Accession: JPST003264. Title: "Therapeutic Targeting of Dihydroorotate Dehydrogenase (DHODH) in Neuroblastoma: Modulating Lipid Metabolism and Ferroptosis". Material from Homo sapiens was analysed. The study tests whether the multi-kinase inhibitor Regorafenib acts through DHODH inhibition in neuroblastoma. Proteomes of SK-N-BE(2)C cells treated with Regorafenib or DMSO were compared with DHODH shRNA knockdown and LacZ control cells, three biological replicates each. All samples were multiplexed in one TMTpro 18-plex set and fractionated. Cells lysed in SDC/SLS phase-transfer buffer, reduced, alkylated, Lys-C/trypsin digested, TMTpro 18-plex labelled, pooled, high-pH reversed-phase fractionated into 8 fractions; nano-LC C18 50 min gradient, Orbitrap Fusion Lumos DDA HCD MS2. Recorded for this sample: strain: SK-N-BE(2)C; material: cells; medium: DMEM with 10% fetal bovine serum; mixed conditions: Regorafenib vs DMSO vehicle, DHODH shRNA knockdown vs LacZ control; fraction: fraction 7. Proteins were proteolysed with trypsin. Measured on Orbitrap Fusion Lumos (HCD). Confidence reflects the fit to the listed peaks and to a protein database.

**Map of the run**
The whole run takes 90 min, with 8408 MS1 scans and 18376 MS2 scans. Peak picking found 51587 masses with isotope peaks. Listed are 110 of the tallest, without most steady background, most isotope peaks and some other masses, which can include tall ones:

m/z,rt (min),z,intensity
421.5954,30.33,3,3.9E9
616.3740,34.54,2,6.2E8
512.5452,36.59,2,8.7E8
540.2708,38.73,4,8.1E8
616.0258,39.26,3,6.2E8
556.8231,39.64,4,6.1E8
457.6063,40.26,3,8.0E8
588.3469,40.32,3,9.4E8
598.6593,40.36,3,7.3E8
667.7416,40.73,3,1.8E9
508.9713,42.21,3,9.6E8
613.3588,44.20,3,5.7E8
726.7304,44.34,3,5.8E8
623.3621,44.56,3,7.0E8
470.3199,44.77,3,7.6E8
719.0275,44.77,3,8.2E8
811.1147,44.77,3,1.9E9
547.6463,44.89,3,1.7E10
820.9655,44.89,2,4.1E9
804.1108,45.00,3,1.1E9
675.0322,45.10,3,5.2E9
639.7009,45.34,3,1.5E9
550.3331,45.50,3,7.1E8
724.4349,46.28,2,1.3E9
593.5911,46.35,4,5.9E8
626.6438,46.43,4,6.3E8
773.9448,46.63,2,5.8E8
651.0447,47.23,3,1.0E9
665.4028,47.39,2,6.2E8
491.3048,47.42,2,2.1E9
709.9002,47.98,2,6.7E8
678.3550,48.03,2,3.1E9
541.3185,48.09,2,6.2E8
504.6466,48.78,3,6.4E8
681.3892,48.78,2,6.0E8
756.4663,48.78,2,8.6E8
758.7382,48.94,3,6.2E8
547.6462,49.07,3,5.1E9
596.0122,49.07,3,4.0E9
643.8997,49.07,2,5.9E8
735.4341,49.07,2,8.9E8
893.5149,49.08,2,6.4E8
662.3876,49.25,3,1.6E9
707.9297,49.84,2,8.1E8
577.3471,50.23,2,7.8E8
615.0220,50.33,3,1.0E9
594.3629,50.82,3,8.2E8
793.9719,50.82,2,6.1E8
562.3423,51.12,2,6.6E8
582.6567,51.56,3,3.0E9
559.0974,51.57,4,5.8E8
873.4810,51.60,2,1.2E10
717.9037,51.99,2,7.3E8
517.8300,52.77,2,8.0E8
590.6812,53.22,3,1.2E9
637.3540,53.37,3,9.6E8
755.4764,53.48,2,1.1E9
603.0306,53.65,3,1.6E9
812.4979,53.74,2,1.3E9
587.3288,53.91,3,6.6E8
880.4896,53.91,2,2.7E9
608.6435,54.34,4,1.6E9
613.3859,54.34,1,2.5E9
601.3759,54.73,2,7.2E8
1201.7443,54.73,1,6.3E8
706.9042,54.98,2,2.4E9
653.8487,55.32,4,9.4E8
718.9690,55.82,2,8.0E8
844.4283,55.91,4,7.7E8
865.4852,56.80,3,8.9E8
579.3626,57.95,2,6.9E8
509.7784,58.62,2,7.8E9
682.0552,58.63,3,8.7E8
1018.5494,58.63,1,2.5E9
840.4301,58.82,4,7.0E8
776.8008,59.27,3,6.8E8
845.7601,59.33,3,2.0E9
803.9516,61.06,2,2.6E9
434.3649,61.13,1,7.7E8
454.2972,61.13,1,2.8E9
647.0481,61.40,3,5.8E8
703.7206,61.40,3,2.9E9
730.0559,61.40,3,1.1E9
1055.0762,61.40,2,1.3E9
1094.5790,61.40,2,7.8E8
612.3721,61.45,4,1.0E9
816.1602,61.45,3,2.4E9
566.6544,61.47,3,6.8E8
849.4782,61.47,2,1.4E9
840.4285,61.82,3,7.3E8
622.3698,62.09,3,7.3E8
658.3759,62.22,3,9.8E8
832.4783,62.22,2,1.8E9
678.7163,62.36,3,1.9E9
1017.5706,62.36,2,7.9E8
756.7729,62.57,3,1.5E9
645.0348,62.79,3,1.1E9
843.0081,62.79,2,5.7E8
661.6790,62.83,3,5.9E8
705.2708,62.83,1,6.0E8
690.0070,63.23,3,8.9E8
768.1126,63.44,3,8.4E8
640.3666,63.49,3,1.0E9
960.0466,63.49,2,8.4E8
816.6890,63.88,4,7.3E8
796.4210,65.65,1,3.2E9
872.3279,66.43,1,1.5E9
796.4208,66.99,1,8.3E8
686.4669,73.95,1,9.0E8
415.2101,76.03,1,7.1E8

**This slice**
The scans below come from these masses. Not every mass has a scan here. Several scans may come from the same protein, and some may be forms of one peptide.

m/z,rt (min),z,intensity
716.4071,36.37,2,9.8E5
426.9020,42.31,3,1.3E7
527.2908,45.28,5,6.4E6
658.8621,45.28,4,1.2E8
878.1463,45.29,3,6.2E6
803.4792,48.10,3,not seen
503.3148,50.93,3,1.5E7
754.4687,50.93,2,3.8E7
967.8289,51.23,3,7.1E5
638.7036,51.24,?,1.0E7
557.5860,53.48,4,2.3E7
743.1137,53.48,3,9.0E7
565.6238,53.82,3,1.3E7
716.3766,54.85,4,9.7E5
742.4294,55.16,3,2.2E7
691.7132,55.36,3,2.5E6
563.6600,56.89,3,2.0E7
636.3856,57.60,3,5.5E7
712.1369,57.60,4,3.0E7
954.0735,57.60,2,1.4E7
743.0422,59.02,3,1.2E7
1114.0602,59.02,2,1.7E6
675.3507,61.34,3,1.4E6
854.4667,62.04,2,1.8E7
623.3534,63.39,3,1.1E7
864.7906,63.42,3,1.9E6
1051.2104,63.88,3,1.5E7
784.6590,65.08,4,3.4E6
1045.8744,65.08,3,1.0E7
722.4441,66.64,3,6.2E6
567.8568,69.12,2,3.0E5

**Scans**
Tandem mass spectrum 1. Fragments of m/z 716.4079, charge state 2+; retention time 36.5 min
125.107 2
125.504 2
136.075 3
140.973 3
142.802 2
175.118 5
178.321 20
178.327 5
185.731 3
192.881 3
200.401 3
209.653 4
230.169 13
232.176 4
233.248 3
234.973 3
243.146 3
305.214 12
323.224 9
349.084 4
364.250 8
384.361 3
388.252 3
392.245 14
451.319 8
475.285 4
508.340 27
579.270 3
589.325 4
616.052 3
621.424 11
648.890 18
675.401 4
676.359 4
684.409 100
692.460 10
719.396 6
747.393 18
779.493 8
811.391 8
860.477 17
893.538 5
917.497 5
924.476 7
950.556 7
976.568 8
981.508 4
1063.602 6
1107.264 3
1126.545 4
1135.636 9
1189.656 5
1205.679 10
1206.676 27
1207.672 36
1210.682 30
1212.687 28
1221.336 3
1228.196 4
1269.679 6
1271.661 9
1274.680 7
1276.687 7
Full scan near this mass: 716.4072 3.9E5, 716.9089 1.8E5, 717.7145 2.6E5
Ranked matches:
1) (+304.21)-SM(+15.99)NSALGK(+304.21) | 99%
From: Aminoacyl tRNA synthase complex-interacting multifunctional protein 2 (AIMP2, Q13155)
Matched peaks: y1 451.319; y2 508.340; y3 621.424; y4 692.460; y5 779.493; y6 893.538; b1 392.245; b5 811.391; b6 924.476; y7-CH4SO 976.568; b2-CH4SO 475.285; b3-CH4SO 589.325; b4-CH4SO 676.359; b5-CH4SO 747.393; b6-CH4SO 860.477; b7-CH4SO 917.497; a1 364.250; p-CH4SO 2+ 684.409; cleaved tag 305.214

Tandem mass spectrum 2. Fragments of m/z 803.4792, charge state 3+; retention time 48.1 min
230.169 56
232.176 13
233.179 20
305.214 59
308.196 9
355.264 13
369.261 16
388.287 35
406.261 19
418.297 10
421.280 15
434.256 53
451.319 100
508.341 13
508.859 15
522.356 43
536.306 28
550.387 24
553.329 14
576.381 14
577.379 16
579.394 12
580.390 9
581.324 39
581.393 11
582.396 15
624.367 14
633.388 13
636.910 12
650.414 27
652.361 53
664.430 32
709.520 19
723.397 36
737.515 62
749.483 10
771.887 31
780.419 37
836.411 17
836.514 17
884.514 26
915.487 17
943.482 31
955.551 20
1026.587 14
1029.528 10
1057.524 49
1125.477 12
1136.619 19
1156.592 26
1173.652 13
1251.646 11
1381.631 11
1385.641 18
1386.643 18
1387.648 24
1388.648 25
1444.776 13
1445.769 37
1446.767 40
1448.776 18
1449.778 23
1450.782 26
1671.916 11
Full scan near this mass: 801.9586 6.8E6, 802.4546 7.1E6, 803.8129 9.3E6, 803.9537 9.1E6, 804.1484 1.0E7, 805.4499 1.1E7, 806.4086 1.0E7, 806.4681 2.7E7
Ranked matches:
1) (+304.21)-K(+304.21)PPLLN(+0.98)NADSVQAK(+304.21) | 99%
From: Poly [ADP-ribose] polymerase 1 (PARP1, P09874)
Matched peaks: y1 451.319; y2 522.356; y3 650.414; y4 749.483; y5 836.514; y8 1136.619; y9 1251.646; y13 1671.916; b1 737.515; b1 2+ 369.261; b5 2+ 579.394; b6 2+ 636.910; y3-NH3 633.388; a1 709.520; internal-PPL 308.196; internal-PPLL 421.280; internal-PPLLN(+0.98) 536.306; cleaved tag 305.214

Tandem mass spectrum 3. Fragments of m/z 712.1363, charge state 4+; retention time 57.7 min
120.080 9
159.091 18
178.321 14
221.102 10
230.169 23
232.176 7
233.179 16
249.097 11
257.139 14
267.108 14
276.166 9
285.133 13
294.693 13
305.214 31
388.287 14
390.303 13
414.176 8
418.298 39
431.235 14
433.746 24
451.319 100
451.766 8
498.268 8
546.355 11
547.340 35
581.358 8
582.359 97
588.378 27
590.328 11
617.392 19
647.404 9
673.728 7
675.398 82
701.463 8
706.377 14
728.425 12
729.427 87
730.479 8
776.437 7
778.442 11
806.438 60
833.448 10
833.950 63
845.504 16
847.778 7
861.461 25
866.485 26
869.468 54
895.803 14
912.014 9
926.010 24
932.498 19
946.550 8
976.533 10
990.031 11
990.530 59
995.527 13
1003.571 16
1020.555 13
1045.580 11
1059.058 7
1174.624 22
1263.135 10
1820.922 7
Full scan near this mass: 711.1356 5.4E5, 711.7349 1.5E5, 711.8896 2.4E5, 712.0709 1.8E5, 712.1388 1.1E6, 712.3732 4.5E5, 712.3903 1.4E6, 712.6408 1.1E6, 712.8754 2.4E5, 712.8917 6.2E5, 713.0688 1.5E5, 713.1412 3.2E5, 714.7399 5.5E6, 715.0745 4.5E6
Ranked matches:
1) (+304.21)-LEQMPSK(+304.21)EDAIEHFMK(+304.21) | 99%
From: Poly [ADP-ribose] polymerase 1 (PARP1, P09874)
Matched peaks: y1 451.319; y2 582.359; y3 729.427; y4 866.485; y4 2+ 433.746; y5 995.527; y5 2+ 498.268; y7 2+ 590.328; y12 2+ 1020.555; b1 418.298; b2 547.340; b3 675.398; b4 806.438; b6 990.530; b8 2+ 776.437; b9 2+ 833.950; b10 2+ 869.468; b11 2+ 926.010; b13 2+ 1059.058; b13 3+ 706.377; a1 390.303; a3 647.404; a4 778.442; internal-EH-H2O 249.097; internal-HF-CO 257.139; internal-EH 267.108; internal-HF 285.133; internal-EHF 414.176; internal-PSK(+304.21) 617.392; internal-PSK(+304.21)ED 861.461; internal-PSK(+304.21)EDA 932.498; imm. F 120.080; cleaved tag 305.214

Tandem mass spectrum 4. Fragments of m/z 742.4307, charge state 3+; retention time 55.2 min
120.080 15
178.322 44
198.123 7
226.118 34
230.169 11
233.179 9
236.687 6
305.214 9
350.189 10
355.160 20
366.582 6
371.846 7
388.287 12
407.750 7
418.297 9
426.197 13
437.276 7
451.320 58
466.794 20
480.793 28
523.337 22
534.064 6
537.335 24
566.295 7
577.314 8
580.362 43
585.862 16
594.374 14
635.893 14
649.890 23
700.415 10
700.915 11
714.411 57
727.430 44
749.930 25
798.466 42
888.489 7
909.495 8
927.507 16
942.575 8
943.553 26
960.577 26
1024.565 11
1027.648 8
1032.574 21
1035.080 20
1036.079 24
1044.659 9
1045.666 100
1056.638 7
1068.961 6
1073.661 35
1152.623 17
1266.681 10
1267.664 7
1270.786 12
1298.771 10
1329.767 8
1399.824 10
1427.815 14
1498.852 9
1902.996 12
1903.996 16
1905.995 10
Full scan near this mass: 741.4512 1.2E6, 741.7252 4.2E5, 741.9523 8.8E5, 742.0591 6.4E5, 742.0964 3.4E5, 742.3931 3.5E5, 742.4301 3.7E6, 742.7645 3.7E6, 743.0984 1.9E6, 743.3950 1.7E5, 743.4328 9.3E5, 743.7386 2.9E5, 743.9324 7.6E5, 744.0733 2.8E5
Ranked matches:
1) (+304.21)-IRELGSLPQEAFEK(+304.21) | 99%
From: Structural maintenance of chromosomes protein 3 (SMC3, Q9UQE7)
Matched peaks: y1 451.320; y2 580.362; y3 727.430; y4 798.466; y5 927.507; y7 1152.623; b1 418.297; b5 2+ 437.276; b6 960.577; b6 2+ 480.793; b7 1073.661; b7 2+ 537.335; b8 2+ 585.862; b9 1298.771; b9 2+ 649.890; b10 1427.815; b10 2+ 714.411; b11 1498.852; b11 2+ 749.930; y5-H2O 909.495; b6-H2O 942.575; b6-NH3 943.553; b7-NH3 1056.638; a7 1045.666; a9 1270.786; a10 1399.824; internal-PQ-CO 198.123; internal-PQ 226.118; internal-PQE 355.160; internal-PQEA 426.197; imm. F 120.080; cleaved tag 305.214

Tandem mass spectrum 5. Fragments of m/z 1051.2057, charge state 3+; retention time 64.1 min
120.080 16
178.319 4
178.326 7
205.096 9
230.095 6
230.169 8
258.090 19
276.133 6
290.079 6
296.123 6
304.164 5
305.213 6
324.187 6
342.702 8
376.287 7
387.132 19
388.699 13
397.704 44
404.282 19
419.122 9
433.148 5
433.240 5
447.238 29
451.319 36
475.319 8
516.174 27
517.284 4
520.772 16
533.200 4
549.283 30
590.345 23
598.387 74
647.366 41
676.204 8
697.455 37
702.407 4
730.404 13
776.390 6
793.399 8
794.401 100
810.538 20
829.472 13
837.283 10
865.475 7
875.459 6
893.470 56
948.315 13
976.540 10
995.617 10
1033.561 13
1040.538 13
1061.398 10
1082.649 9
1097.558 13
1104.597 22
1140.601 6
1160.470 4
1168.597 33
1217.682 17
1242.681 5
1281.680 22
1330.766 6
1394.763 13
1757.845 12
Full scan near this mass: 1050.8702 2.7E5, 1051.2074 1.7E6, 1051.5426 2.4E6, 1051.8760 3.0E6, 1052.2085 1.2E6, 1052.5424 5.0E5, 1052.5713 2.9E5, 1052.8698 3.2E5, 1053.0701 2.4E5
Ranked matches:
1) (+304.21)-VADGM(+15.99)VFGALLPC(+57.02)EEC(+57.02)SGQLVFK(+304.21) | 99%
From: Poly [ADP-ribose] polymerase 1 (PARP1, P09874)
Matched peaks: y1 451.319; y2 598.387; y3 697.455; y4 810.538; y6 995.617; y7 1082.649; y8 1242.681; y12 1757.845; b1 404.282; b2 475.319; b3 590.345; b4 647.366; b5 794.401; b6 893.470; b7 1040.538; b8 1097.558; b9 1168.597; b10 1281.680; b11 1394.763; b5-CH4SO 730.404; b5-H2O 776.390; b6-CH4SO 829.472; b6-H2O 875.459; b7-CH4SO 976.540; b8-CH4SO 1033.561; b9-CH4SO 1104.597; b10-CH4SO 1217.682; b11-CH4SO 1330.766; a1 376.287; a6 865.475; a9 1140.601; internal-FG 205.096; internal-PC(+57.02)-CO 230.095; internal-PC(+57.02) 258.090; internal-FGA 276.133; internal-C(+57.02)E 290.079; internal-VFG 304.164; internal-PC(+57.02)E 387.132; internal-C(+57.02)EE 419.122; internal-C(+57.02)SGQ 433.148; internal-PC(+57.02)EE 516.174; internal-PC(+57.02)EEC(+57.02) 676.204; imm. F 120.080; cleaved tag 305.213

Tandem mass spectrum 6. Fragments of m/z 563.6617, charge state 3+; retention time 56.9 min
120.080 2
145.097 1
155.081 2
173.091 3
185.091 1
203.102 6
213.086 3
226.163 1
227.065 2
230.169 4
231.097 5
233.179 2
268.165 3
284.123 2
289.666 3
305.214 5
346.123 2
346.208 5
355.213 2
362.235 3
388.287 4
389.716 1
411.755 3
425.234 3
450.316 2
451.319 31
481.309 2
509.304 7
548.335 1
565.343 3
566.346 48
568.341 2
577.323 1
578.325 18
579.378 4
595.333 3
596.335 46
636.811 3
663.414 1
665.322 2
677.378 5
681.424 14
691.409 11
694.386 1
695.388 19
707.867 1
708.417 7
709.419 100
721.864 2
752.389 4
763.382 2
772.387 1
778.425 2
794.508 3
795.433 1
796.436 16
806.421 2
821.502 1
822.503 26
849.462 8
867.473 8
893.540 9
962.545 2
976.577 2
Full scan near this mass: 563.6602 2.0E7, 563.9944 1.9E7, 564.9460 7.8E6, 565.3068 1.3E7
Ranked matches:
1) (+304.21)-GFSLLATEDK(+304.21) | 99%
From: Poly [ADP-ribose] polymerase 1 (PARP1, P09874)
Matched peaks: y1 451.319; y1 2+ 226.163; y2 566.346; y3 695.388; y4 796.436; y5 867.473; b1 362.235; b2 509.304; b3 596.335; b4 709.419; b5 822.503; b6 893.540; y2-H2O 548.335; y3-H2O 677.378; y4-H2O 778.425; y4-H2O 2+ 389.716; y5-H2O 849.462; y5-H2O 2+ 425.234; y6-H2O 962.545; b3-H2O 578.325; b4-H2O 691.409; b7-H2O 976.577; a2 481.309; a3 568.341; a4 681.424; a5 794.508; internal-AT-CO 145.097; internal-AT-H2O 155.081; internal-AT 173.091; internal-TE-CO 203.102; internal-TE-H2O 213.086; internal-TE 231.097; internal-TED 346.123; imm. F 120.080; cleaved tag 305.214

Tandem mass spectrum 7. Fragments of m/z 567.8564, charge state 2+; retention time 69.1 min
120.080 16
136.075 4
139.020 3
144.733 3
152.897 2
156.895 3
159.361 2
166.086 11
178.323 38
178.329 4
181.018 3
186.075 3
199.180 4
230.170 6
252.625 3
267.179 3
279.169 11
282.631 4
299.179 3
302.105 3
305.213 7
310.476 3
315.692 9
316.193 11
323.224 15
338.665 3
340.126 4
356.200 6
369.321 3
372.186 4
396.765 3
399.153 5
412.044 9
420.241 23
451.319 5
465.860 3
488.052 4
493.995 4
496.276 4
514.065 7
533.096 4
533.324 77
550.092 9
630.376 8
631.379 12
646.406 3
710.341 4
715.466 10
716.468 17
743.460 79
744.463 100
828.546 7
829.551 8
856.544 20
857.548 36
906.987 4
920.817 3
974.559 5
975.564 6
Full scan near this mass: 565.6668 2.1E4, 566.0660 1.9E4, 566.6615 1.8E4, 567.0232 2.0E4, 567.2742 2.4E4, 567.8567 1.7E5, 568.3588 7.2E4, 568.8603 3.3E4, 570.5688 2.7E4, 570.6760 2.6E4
Ranked matches:
1) (+304.21)-DLPLLLF | 98%
From: D-3-phosphoglycerate dehydrogenase (PHGDH, O43175)
Matched peaks: y1 166.086; y2 279.169; b1 420.241; b2 533.324; b3 630.376; b4 743.460; b5 856.544; a4 715.466; a5 828.546; imm. F 120.080; cleaved tag 305.213

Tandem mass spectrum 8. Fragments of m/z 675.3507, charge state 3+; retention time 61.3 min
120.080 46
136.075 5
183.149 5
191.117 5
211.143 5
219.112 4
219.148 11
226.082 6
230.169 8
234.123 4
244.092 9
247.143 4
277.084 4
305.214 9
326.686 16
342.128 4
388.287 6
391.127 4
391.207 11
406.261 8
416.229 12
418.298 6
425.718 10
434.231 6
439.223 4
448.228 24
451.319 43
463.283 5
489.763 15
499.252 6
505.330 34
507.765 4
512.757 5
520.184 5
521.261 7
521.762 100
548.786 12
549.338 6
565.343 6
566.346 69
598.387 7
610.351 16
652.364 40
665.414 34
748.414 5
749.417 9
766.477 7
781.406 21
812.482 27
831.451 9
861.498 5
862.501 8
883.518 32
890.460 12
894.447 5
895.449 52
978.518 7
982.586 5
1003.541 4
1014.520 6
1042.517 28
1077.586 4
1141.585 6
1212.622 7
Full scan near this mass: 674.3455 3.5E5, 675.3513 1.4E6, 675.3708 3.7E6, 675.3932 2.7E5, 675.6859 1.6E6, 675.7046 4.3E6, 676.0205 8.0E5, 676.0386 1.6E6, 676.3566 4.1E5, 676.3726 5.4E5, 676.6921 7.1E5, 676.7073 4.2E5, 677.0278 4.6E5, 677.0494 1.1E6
Ranked matches:
1) (+304.21)-SAFPC(+57.02)FDEPAFK(+304.21) | 90%
From: Leucyl-cystinyl aminopeptidase (LNPEP, Q9UIQ6)
Matched peaks: y1 451.319; y2 598.387; y4 766.477; y10 3+ 521.261; b2 463.283; b3 610.351; imm. F 120.080; cleaved tag 305.214
Likely interfering peptide: (+304.21)-TVM(+15.99)ENFVAFVDK(+304.21)/3 at m/z 675.37, with b2 505.330; y2 566.346; b3 652.364; y3 665.414; b4 781.406; y4 812.482; y5 883.518; b5 895.449; y6 982.586; b6 1042.517; b7 1141.585; b8 1212.622

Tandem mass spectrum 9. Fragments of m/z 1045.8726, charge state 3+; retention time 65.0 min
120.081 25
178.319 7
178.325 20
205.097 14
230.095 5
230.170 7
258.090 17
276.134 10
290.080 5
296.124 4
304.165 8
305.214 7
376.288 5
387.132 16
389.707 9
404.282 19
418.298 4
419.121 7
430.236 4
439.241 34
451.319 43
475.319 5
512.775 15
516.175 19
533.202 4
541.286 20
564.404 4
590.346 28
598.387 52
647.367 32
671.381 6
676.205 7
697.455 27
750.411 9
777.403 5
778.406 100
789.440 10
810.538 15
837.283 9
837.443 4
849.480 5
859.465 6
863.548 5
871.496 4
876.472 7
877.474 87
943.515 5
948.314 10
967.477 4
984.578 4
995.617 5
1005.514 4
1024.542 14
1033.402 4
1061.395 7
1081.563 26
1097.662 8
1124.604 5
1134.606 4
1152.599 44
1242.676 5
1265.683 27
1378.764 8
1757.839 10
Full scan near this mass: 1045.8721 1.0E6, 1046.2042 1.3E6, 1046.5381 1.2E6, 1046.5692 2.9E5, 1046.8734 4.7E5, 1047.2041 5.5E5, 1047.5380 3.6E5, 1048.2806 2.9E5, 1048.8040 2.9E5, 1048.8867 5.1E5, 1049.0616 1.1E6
Relative to scan 5, this peptide measures about 16.00 Da lighter. The peaks in common include scan 5's b4, y1, y2, y3, y4, y6, y8 and y12. Shifted by that mass: that scan's b5 to 778.406, b6 to 877.474, b7 to 1024.542, b8 to 1081.563, b9 to 1152.599.
Ranked matches:
1) (+304.21)-VADGMVFGALLPC(+57.02)EEC(+57.02)SGQLVFK(+304.21) | 99%
From: Poly [ADP-ribose] polymerase 1 (PARP1, P09874)
Matched peaks: y1 451.319; y2 598.387; y3 697.455; y4 810.538; y6 995.617; y8 1242.676; y12 1757.839; b1 404.282; b2 475.319; b3 590.346; b4 647.367; b5 778.406; b6 877.474; b7 1024.542; b8 1081.563; b9 1152.599; b10 1265.683; b11 1378.764; b6-H2O 859.465; a1 376.288; a5 750.411; a6 849.480; a9 1124.604; internal-FG 205.097; internal-PC(+57.02)-CO 230.095; internal-PC(+57.02) 258.090; internal-FGA 276.134; internal-C(+57.02)E 290.080; internal-VFG 304.165; internal-PC(+57.02)E 387.132; internal-C(+57.02)EE 419.121; internal-PC(+57.02)EE 516.175; internal-PC(+57.02)EEC(+57.02) 676.205; imm. F 120.081; cleaved tag 305.214

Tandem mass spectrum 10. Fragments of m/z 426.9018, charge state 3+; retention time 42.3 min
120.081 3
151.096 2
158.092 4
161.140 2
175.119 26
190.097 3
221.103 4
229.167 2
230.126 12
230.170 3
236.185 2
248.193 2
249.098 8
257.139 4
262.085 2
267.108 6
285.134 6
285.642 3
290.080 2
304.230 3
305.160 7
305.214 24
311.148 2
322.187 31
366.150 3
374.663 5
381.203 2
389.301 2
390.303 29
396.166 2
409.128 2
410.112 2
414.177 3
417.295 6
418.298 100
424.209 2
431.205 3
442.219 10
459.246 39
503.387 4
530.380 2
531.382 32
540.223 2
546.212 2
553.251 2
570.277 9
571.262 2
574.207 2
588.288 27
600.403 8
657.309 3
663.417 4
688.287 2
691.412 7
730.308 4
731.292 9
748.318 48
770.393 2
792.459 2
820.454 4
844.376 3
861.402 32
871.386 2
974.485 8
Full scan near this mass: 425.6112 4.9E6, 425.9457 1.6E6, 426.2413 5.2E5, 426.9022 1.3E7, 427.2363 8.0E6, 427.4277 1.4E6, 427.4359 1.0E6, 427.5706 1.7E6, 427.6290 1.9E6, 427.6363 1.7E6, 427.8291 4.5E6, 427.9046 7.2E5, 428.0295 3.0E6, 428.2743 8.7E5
Ranked matches:
1) (+304.21)-LLC(+57.02)EHFR | 99%
From: Aminoacyl tRNA synthase complex-interacting multifunctional protein 2 (AIMP2, Q13155)
Matched peaks: y1 175.119; y2 322.187; y3 459.246; y3 2+ 230.126; y4 588.288; y5 748.318; y5 2+ 374.663; y6 861.402; y6 2+ 431.205; b1 418.298; b2 531.382; b3 691.412; b4 820.454; y1-NH3 158.092; y2-NH3 305.160; y3-NH3 442.219; y4-H2O 570.277; y4-NH3 571.262; y4-H2O 2+ 285.642; y5-H2O 730.308; y5-NH3 731.292; y5-NH3 2+ 366.150; y6-NH3 844.376; a1 390.303; a2 503.387; a3 663.417; a4 792.459; internal-EH-H2O 249.098; internal-HF-CO 257.139; internal-C(+57.02)E-CO 262.085; internal-EH 267.108; internal-HF 285.134; internal-C(+57.02)E 290.080; internal-EHF-H2O 396.166; internal-EHF 414.177; internal-LC(+57.02)EH 540.223; internal-C(+57.02)EHF 574.207; imm. F 120.081; cleaved tag 305.214

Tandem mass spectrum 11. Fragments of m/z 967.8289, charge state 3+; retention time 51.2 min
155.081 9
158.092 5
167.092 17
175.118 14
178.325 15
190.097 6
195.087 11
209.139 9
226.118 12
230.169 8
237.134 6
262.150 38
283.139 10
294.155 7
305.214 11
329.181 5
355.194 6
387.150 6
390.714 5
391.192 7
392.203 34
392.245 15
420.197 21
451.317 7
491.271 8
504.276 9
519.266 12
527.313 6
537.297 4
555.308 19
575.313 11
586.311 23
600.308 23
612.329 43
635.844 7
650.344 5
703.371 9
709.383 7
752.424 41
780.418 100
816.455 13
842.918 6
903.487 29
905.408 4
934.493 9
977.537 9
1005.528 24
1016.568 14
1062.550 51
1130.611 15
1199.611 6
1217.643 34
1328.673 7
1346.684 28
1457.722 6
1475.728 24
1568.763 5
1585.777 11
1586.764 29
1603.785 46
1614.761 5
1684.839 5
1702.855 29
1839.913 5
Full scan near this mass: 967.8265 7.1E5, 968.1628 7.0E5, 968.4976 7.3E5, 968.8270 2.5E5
Ranked matches:
1) (+304.21)-SYGPAPGAGHVQEESNLSLQALESR | 99%
From: Aminoacyl tRNA synthase complex-interacting multifunctional protein 2 (AIMP2, Q13155)
Matched peaks: y1 175.118; y2 262.150; y3 391.192; y4 504.276; y5 575.313; y6 703.371; y7 816.455; y8 903.487; y9 1016.568; y10 1130.611; y11 1217.643; y12 1346.684; y13 1475.728; y14 1603.785; y15 1702.855; y16 1839.913; b1 392.245; b2 555.308; b3 612.329; b4 709.383; b5 780.418; b7 934.493; b8 1005.528; b9 1062.550; b10 1199.611; b10 2+ 600.308; b14 2+ 842.918; y1-NH3 158.092; y12-H2O 1328.673; y13-H2O 1457.722; y14-H2O 1585.777; y14-NH3 1586.764; b2-H2O 537.297; a2 527.313; a5 752.424; a8 977.537; internal-GP 155.081; internal-GH-CO 167.092; internal-GH 195.087; internal-HV-CO 209.139; internal-GPA 226.118; internal-HV 237.134; internal-PGAG 283.139; internal-GHV 294.155; internal-SLQ 329.181; internal-QEE 387.150; internal-PGAGH 420.197; internal-PGAGHV 519.266; cleaved tag 305.214

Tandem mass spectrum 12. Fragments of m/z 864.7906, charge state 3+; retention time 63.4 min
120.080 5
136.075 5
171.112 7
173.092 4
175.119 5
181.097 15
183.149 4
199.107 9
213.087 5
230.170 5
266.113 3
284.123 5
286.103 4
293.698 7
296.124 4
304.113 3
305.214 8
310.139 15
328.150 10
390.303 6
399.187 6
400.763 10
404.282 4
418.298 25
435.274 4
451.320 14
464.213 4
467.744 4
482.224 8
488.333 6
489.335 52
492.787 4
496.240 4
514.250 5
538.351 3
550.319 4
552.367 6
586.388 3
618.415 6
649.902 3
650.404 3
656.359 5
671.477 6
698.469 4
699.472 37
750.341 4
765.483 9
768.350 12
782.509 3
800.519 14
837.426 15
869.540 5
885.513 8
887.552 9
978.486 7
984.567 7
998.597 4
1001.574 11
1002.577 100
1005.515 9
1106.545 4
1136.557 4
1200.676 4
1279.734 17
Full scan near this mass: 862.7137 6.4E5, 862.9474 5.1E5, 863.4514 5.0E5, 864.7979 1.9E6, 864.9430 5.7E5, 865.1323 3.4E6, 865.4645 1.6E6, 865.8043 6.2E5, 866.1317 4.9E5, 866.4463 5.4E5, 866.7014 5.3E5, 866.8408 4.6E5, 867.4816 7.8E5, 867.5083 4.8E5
Ranked matches:
1) (+304.21)-TQTSDPAMLPTM(+15.99)IGLLAEAGVR | 85%
From: D-3-phosphoglycerate dehydrogenase (PHGDH, O43175)
Matched peaks: y1 175.119; y9 885.513; y10 998.597; b5 837.426; b7 1005.515; b8 1136.557; y13-CH4SO 1279.734; cleaved tag 305.214

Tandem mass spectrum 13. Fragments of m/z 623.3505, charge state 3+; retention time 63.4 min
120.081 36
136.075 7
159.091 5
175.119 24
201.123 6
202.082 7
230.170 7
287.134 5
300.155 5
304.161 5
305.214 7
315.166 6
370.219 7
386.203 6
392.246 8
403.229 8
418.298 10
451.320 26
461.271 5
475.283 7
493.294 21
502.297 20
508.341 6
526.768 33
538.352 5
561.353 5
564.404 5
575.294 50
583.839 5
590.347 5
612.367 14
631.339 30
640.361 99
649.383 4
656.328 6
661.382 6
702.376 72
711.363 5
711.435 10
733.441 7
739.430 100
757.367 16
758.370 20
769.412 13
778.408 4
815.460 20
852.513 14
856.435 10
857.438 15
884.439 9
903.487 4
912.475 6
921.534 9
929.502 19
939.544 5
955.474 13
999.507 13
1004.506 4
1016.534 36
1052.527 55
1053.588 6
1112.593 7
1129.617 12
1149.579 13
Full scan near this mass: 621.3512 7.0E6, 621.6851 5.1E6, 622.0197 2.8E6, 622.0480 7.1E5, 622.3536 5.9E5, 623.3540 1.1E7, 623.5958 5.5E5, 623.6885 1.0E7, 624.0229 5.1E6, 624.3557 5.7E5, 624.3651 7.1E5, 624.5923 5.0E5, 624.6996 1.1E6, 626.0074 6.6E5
Ranked matches:
1) (+304.21)-STFVLSNLAEVVER | 99%
From: F-box only protein 22 (FBXO22, Q8NEZ5)
Matched peaks: y1 175.119; y2 304.161; y3 403.229; y4 502.297; y5 631.339; y6 702.376; y7 815.460; y8 929.502; y9 1016.534; y10 1129.617; b1 392.246; b2 493.294; b3 640.361; b4 739.430; b5 852.513; b6 939.544; b7 1053.588; y2-NH3 287.134; y3-NH3 386.203; y8-NH3 912.475; y9-NH3 999.507; y10-NH3 1112.593; b2-H2O 475.283; b6-H2O 921.534; a3 612.367; a4 711.435; internal-LS 201.123; internal-SN 202.082; internal-AEV 300.155; internal-LSN 315.166; imm. F 120.081; cleaved tag 305.214

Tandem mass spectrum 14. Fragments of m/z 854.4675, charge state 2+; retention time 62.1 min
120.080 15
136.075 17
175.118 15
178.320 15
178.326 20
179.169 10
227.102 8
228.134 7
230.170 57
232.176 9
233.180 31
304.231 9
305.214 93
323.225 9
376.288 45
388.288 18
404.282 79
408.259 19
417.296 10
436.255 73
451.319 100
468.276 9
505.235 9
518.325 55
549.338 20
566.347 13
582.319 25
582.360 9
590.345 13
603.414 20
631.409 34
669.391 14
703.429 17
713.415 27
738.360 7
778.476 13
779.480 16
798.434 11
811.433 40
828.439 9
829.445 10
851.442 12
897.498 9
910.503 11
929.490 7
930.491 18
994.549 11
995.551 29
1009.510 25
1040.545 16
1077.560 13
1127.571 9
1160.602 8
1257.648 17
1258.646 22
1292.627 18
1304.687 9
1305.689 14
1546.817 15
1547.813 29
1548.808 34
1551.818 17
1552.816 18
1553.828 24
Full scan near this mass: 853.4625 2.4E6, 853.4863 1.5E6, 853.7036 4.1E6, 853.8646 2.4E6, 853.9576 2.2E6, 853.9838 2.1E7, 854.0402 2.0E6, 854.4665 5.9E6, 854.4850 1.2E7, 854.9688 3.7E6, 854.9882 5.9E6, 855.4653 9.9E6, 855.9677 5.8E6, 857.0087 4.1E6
Ranked matches:
1) (+304.21)-MIFDVESMK(+304.21) | 99%
From: Poly [ADP-ribose] polymerase 1 (PARP1, P09874)
Matched peaks: y1 451.319; y2 582.360; y3 669.391; y4 798.434; y5 897.498; b1 436.255; b2 549.338; b4 811.433; b5 910.503; a1 408.259; imm. F 120.080; cleaved tag 305.214
Likely interfering peptide: (+304.21)-VNLFTDFDK(+304.21)/2 at m/z 853.98, with b2 518.325; y2 566.347; b3 631.409; y3 713.415; b4 778.476; y4 828.439; y5 929.490; b6 994.549

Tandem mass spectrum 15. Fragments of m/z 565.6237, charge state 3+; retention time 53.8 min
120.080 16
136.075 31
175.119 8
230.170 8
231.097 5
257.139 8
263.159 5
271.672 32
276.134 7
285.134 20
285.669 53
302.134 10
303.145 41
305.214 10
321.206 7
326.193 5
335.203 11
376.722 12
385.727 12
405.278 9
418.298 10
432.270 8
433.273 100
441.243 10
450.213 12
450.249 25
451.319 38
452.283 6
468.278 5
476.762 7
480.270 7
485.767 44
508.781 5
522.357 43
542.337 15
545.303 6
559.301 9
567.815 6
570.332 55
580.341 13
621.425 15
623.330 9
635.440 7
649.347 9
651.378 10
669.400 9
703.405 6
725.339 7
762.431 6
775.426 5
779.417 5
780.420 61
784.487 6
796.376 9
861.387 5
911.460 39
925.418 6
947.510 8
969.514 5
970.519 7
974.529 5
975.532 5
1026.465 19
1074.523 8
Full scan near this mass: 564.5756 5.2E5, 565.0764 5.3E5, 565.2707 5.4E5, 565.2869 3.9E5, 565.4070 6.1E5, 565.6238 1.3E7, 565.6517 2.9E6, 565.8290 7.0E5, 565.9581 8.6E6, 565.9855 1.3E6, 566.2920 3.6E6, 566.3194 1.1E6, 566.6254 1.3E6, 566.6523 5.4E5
Ranked matches:
1) (+304.21)-QHVTEAFQFHF | 99%
From: D-3-phosphoglycerate dehydrogenase (PHGDH, O43175)
Matched peaks: y2 303.145; y3 450.213; y5 725.339; y6 796.376; y7 925.418; y8 1026.465; b1 433.273; b2 570.332; b2 2+ 285.669; b3 669.400; b3 2+ 335.203; b4 2+ 385.727; b5 2+ 450.249; b6 970.519; b6 2+ 485.767; b7 2+ 559.301; b8 2+ 623.330; y2-H2O 285.134; b4-H2O 2+ 376.722; b5-H2O 2+ 441.243; b6-H2O 2+ 476.762; a1 405.278; a2 542.337; internal-TE 231.097; internal-FQ 276.134; internal-TEA 302.134; imm. F 120.080; cleaved tag 305.214

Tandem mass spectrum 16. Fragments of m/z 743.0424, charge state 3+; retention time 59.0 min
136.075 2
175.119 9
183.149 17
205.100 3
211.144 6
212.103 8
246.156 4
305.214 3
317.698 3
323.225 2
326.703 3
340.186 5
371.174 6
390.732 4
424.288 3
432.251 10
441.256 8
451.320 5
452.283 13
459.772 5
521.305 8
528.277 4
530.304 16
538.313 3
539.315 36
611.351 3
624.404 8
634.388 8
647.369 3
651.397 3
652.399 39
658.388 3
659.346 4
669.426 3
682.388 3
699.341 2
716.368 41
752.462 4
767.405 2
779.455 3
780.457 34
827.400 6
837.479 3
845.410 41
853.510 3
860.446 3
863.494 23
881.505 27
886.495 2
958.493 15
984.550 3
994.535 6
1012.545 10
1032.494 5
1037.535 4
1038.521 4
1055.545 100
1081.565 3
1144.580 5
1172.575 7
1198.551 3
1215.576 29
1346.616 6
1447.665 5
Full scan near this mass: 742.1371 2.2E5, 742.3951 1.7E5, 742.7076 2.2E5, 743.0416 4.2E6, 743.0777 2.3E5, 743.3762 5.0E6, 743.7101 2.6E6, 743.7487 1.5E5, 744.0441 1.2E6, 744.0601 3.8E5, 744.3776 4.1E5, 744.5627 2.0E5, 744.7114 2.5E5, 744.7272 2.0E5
Ranked matches:
1) (+304.21)-FSIQTMC(+57.02)PIEGEGNIAR | 99%
From: Aminoacyl tRNA synthase complex-interacting multifunctional protein 2 (AIMP2, Q13155)
Matched peaks: y1 175.119; y2 246.156; y5 530.304; y6 659.346; y7 716.368; y8 845.410; y9 958.493; y10 1055.545; y10 2+ 528.277; y11 1215.576; y12 1346.616; y13 1447.665; b1 452.283; b2 539.315; b3 652.399; b4 780.457; b5 881.505; b6 1012.545; b7 1172.575; y7-NH3 699.341; y8-H2O 827.400; y10-H2O 1037.535; y10-NH3 1038.521; y11-NH3 1198.551; b2-H2O 521.305; b3-H2O 634.388; b5-H2O 863.494; b6-H2O 994.535; a1 424.288; a3 624.404; a4 752.462; a5 853.510; a6 984.550; a7 1144.580; internal-PI-CO 183.149; internal-PI 211.144; internal-PIE 340.186; internal-C(+57.02)PI 371.174; cleaved tag 305.214

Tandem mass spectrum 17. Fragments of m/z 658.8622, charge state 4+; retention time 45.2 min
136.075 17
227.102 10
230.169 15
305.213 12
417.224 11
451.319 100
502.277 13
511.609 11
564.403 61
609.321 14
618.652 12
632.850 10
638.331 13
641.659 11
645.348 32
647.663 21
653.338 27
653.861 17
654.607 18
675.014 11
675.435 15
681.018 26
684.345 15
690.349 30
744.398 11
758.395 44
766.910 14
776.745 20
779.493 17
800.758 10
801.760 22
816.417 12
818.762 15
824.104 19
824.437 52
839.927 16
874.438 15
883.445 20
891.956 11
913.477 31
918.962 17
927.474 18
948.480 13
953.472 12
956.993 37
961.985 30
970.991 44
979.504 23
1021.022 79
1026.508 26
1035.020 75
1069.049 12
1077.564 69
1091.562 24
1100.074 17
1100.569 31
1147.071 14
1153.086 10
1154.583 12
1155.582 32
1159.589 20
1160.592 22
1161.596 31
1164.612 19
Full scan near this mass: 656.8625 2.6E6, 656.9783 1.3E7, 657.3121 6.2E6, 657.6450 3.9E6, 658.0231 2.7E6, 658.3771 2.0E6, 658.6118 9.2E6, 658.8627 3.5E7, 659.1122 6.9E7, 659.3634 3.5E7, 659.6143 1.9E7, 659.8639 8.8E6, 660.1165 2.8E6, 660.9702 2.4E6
Ranked matches:
1) (+304.21)-NREELGFRPEYSASQLK(+304.21) | 99%
From: Poly [ADP-ribose] polymerase 1 (PARP1, P09874)
Matched peaks: y1 451.319; y2 564.403; y4 779.493; b4 2+ 417.224; b6 2+ 502.277; b8 2+ 653.861; b10 2+ 766.910; b10 3+ 511.609; b12 2+ 891.956; b13 2+ 927.474; b13 3+ 618.652; b14 2+ 970.991; b14 3+ 647.663; b15 2+ 1035.020; b15 3+ 690.349; b16 2+ 1091.562; y3-NH3 675.435; y15-NH3 2+ 1021.022; b4-NH3 816.417; b8-NH3 2+ 645.348; b10-NH3 2+ 758.395; b11-NH3 2+ 839.927; b12-NH3 2+ 883.445; b13-NH3 2+ 918.962; b14-H2O 2+ 961.985; b15-NH3 2+ 1026.508; p-NH3 4+ 654.607; internal-PE 227.102; imm. Y 136.075; cleaved tag 305.213

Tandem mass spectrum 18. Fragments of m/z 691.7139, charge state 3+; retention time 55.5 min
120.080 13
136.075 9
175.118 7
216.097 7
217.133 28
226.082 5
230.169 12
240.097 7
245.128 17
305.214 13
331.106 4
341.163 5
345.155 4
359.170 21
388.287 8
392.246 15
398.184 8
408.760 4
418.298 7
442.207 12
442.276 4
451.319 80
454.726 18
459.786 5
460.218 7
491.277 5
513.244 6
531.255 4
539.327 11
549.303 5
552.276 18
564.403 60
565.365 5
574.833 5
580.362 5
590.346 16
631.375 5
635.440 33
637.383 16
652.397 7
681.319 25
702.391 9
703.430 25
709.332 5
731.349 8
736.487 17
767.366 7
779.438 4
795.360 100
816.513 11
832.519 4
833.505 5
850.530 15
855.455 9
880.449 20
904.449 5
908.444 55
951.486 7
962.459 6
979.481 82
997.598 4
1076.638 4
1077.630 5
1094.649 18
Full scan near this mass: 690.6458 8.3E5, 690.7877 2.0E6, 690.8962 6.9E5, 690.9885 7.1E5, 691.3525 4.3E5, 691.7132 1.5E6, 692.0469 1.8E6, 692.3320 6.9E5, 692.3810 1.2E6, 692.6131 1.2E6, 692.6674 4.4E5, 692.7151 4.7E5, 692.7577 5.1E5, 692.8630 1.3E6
Ranked matches:
1) (+304.21)-SC(+57.02)ENLAPFNTALK(+304.21) | 99%
From: Aminoacyl tRNA synthase complex-interacting multifunctional protein 2 (AIMP2, Q13155)
Matched peaks: y1 451.319; y2 564.403; y3 635.440; y4 736.487; y5 850.530; y6 997.598; y7 1094.649; b1 392.246; b2 552.276; b3 681.319; b4 795.360; b5 908.444; b6 979.481; y5-H2O 832.519; y5-NH3 833.505; y7-H2O 1076.638; y7-NH3 1077.630; y8-NH3 2+ 574.833; y9-NH3 2+ 631.375; b6-NH3 962.459; a4 767.366; a5 880.449; a6 951.486; internal-NT 216.097; internal-PF-CO 217.133; internal-PF 245.128; internal-PFN 359.170; internal-PFNT 460.218; internal-PFNTA 531.255; imm. F 120.080; cleaved tag 305.214

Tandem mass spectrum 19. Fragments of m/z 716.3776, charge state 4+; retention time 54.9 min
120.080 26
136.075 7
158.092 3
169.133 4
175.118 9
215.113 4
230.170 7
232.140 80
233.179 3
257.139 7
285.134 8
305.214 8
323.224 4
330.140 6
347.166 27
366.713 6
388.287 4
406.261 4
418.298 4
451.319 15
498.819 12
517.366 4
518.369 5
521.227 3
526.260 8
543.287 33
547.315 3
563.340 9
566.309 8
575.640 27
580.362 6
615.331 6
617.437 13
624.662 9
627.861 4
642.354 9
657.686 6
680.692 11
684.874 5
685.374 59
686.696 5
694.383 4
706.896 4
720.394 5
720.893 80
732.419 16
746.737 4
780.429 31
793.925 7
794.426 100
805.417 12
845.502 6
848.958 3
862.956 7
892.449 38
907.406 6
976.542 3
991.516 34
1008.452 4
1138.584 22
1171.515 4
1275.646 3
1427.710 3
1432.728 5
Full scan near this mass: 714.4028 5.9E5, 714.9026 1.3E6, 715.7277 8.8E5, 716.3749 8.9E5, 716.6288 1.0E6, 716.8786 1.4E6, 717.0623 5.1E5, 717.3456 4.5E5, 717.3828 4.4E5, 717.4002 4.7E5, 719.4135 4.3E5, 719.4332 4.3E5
Ranked matches:
1) (+304.21)-TSAK(+304.21)EEDAFHFVSYVPVN(+0.98)GR | 99%
From: Ubiquitin carboxyl-terminal hydrolase isozyme L5 (UCHL5, Q9Y5K5)
Matched peaks: y1 175.118; y2 232.140; y3 347.166; y5 543.287; y6 642.354; y7 805.417; y8 892.449; y9 991.516; y10 1138.584; y11 1275.646; b1 406.261; b4 2+ 498.819; b5 2+ 563.340; b6 2+ 627.861; b7 2+ 685.374; b8 2+ 720.893; b9 2+ 794.426; b10 2+ 862.956; b10 3+ 575.640; b11 3+ 624.662; b12 3+ 657.686; b13 3+ 686.696; y1-NH3 158.092; y2-NH3 215.113; y3-NH3 330.140; y5-NH3 526.260; internal-FH-CO 257.139; internal-FH 285.134; imm. F 120.080; imm. Y 136.075; cleaved tag 305.214

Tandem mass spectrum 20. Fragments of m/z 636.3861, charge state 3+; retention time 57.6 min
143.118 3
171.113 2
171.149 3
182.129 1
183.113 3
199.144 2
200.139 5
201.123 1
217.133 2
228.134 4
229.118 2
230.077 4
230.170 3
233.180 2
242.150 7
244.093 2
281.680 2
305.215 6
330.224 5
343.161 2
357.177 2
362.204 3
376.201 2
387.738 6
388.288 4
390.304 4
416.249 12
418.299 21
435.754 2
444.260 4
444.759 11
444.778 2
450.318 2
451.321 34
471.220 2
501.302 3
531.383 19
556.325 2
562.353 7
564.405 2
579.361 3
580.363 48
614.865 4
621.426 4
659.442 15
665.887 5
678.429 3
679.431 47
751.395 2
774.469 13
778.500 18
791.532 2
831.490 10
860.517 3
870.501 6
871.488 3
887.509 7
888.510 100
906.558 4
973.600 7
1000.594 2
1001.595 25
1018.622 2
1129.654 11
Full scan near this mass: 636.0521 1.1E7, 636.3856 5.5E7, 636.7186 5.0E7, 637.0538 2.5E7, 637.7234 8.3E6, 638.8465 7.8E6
Ranked matches:
1) (+304.21)-ILQDGGLQVVEK(+304.21) | 99%
From: D-3-phosphoglycerate dehydrogenase (PHGDH, O43175)
Matched peaks: y1 451.321; y2 580.363; y3 679.431; y4 778.500; y5 906.558; b1 418.299; b2 531.383; b3 659.442; b4 774.469; b5 831.490; b6 888.510; b7 1001.595; b8 1129.654; y2-H2O 562.353; y2-H2O 2+ 281.680; y5-H2O 2+ 444.778; b6-H2O 870.501; b6-NH3 871.488; a1 390.304; a6 860.517; a7 973.600; internal-GL-CO 143.118; internal-GL 171.113; internal-VV-CO 171.149; internal-VV 199.144; internal-QV-CO 200.139; internal-VE-CO 201.123; internal-QV 228.134; internal-VE 229.118; internal-DGG 230.077; internal-LQ 242.150; internal-QD 244.093; internal-DGGL 343.161; internal-LQD 357.177; cleaved tag 305.215

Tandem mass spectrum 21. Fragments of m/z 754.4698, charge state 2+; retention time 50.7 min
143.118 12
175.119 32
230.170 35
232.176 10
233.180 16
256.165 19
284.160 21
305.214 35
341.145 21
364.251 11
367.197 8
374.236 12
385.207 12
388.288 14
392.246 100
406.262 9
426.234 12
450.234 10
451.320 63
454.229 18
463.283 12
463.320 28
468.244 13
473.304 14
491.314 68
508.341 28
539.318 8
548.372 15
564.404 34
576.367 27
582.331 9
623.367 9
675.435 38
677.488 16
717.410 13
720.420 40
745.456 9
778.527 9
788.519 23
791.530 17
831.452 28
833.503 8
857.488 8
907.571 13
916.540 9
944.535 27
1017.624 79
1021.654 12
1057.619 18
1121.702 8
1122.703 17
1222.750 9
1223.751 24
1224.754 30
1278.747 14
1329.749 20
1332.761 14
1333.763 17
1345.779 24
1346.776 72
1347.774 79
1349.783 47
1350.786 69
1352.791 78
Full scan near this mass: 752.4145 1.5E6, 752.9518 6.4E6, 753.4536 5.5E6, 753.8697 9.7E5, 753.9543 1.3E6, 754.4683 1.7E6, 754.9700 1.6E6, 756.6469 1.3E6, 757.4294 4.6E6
Ranked matches:
1) (+304.21)-SVPENLLK(+304.21) | 99%
From: Aminoacyl tRNA synthase complex-interacting multifunctional protein 2 (AIMP2, Q13155)
Matched peaks: y1 451.320; y2 564.404; y3 677.488; y4 791.530; y6 1017.624; b1 392.246; b2 491.314; b4 717.410; b5 831.452; b6 944.535; b7 1057.619; b2-H2O 473.304; a1 364.251; a2 463.320; a6 916.540; internal-PEN 341.145; internal-PENL 454.229; cleaved tag 305.214

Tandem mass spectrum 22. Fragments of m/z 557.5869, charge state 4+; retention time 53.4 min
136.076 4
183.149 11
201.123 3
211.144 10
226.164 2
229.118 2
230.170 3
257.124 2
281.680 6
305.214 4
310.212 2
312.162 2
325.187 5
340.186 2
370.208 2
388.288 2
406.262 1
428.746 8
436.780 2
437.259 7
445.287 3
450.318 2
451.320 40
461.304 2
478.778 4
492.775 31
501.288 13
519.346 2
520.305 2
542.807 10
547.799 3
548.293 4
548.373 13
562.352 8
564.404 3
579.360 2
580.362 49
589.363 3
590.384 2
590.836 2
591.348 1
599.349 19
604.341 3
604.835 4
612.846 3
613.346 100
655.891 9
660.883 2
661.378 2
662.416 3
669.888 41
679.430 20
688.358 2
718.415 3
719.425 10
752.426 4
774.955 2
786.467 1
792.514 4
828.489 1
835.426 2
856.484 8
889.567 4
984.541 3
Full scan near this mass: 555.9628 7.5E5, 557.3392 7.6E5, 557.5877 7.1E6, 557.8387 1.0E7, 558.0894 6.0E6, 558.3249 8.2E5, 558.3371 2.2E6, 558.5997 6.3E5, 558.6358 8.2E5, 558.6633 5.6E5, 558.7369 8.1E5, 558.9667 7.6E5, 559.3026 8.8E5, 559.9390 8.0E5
Ranked matches:
1) (+304.21)-TLAEHQQLIPLVEK(+304.21) | 99%
From: Ubiquitin carboxyl-terminal hydrolase isozyme L5 (UCHL5, Q9Y5K5)
Matched peaks: y1 451.320; y1 2+ 226.164; y2 580.362; y3 679.430; y4 792.514; y5 889.567; y5 2+ 445.287; b1 406.262; b2 519.346; b3 590.384; b4 719.425; b5 856.484; b5 2+ 428.746; b6 984.541; b6 2+ 492.775; b8 2+ 613.346; b9 2+ 669.888; b10 2+ 718.415; b11 2+ 774.955; y2-H2O 562.352; y2-H2O 2+ 281.680; b7-H2O 2+ 547.799; b7-NH3 2+ 548.293; b8-H2O 2+ 604.341; b8-NH3 2+ 604.835; b9-H2O 2+ 660.883; b9-NH3 2+ 661.378; a5 828.489; internal-IP-CO 183.149; internal-VE-CO 201.123; internal-IP 211.144; internal-VE 229.118; internal-QQ 257.124; internal-PLV 310.212; internal-QQL 370.208; cleaved tag 305.214

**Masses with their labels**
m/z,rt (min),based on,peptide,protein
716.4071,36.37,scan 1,(+304.21)-SM(+15.99)NSALGK(+304.21),AIMP2
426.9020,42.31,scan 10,(+304.21)-LLC(+57.02)EHFR,AIMP2
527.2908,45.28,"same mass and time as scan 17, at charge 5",(+304.21)-NREELGFRPEYSASQLK(+304.21),PARP1
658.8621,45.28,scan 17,(+304.21)-NREELGFRPEYSASQLK(+304.21),PARP1
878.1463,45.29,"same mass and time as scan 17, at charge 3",(+304.21)-NREELGFRPEYSASQLK(+304.21),PARP1
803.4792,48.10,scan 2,(+304.21)-K(+304.21)PPLLN(+0.98)NADSVQAK(+304.21),PARP1
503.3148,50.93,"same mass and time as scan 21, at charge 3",(+304.21)-SVPENLLK(+304.21),AIMP2
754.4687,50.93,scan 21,(+304.21)-SVPENLLK(+304.21),AIMP2
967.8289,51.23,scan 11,(+304.21)-SYGPAPGAGHVQEESNLSLQALESR,AIMP2
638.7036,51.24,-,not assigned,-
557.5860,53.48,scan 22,(+304.21)-TLAEHQQLIPLVEK(+304.21),UCHL5
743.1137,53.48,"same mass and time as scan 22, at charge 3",(+304.21)-TLAEHQQLIPLVEK(+304.21),UCHL5
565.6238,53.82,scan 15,(+304.21)-QHVTEAFQFHF,PHGDH
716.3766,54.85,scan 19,(+304.21)-TSAK(+304.21)EEDAFHFVSYVPVN(+0.98)GR,UCHL5
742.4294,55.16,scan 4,(+304.21)-IRELGSLPQEAFEK(+304.21),SMC3
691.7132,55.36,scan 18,(+304.21)-SC(+57.02)ENLAPFNTALK(+304.21),AIMP2
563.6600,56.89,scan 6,(+304.21)-GFSLLATEDK(+304.21),PARP1
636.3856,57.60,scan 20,(+304.21)-ILQDGGLQVVEK(+304.21),PHGDH
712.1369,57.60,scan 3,(+304.21)-LEQMPSK(+304.21)EDAIEHFMK(+304.21),PARP1
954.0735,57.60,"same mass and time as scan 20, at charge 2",(+304.21)-ILQDGGLQVVEK(+304.21),PHGDH
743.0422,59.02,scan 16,(+304.21)-FSIQTMC(+57.02)PIEGEGNIAR,AIMP2
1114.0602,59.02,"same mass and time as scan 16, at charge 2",(+304.21)-FSIQTMC(+57.02)PIEGEGNIAR,AIMP2
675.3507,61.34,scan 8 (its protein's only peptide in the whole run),(+304.21)-SAFPC(+57.02)FDEPAFK(+304.21),LNPEP (rests on one peptide)
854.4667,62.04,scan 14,(+304.21)-MIFDVESMK(+304.21),PARP1
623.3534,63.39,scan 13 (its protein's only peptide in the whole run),(+304.21)-STFVLSNLAEVVER,FBXO22 (rests on one peptide)
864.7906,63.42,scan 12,(+304.21)-TQTSDPAMLPTM(+15.99)IGLLAEAGVR,PHGDH
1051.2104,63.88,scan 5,(+304.21)-VADGM(+15.99)VFGALLPC(+57.02)EEC(+57.02)SGQLVFK(+304.21),PARP1
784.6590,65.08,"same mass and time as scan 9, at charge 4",(+304.21)-VADGMVFGALLPC(+57.02)EEC(+57.02)SGQLVFK(+304.21),PARP1
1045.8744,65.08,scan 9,(+304.21)-VADGMVFGALLPC(+57.02)EEC(+57.02)SGQLVFK(+304.21),PARP1
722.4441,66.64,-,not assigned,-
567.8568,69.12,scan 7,(+304.21)-DLPLLLF,PHGDH

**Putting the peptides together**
- Scans 1, 10, 11, 16, 18 and 21: 6 peptides of Aminoacyl tRNA synthase complex-interacting multifunctional protein 2 (AIMP2, Q13155). These scans cover residues 34-58, 141-147, 160-167, 199-215, 258-265 and 305-317 of its 320 residues.
- Scans 2, 3, 5, 6, 9, 14 and 17: 6 peptides of Poly [ADP-ribose] polymerase 1 (PARP1, P09874). These scans cover residues 166-192, 283-305, 601-616, 675-683 and 748-761 of its 1014 residues.
- Scans 7, 12, 15 and 20: 4 peptides of D-3-phosphoglycerate dehydrogenase (PHGDH, O43175). These scans cover residues 22-33, 462-468, 470-491 and 523-533 of its 533 residues.
- Scans 19 and 22: 2 peptides of Ubiquitin carboxyl-terminal hydrolase isozyme L5 (UCHL5, Q9Y5K5). These scans cover residues 155-174 and 302-315 of its 329 residues.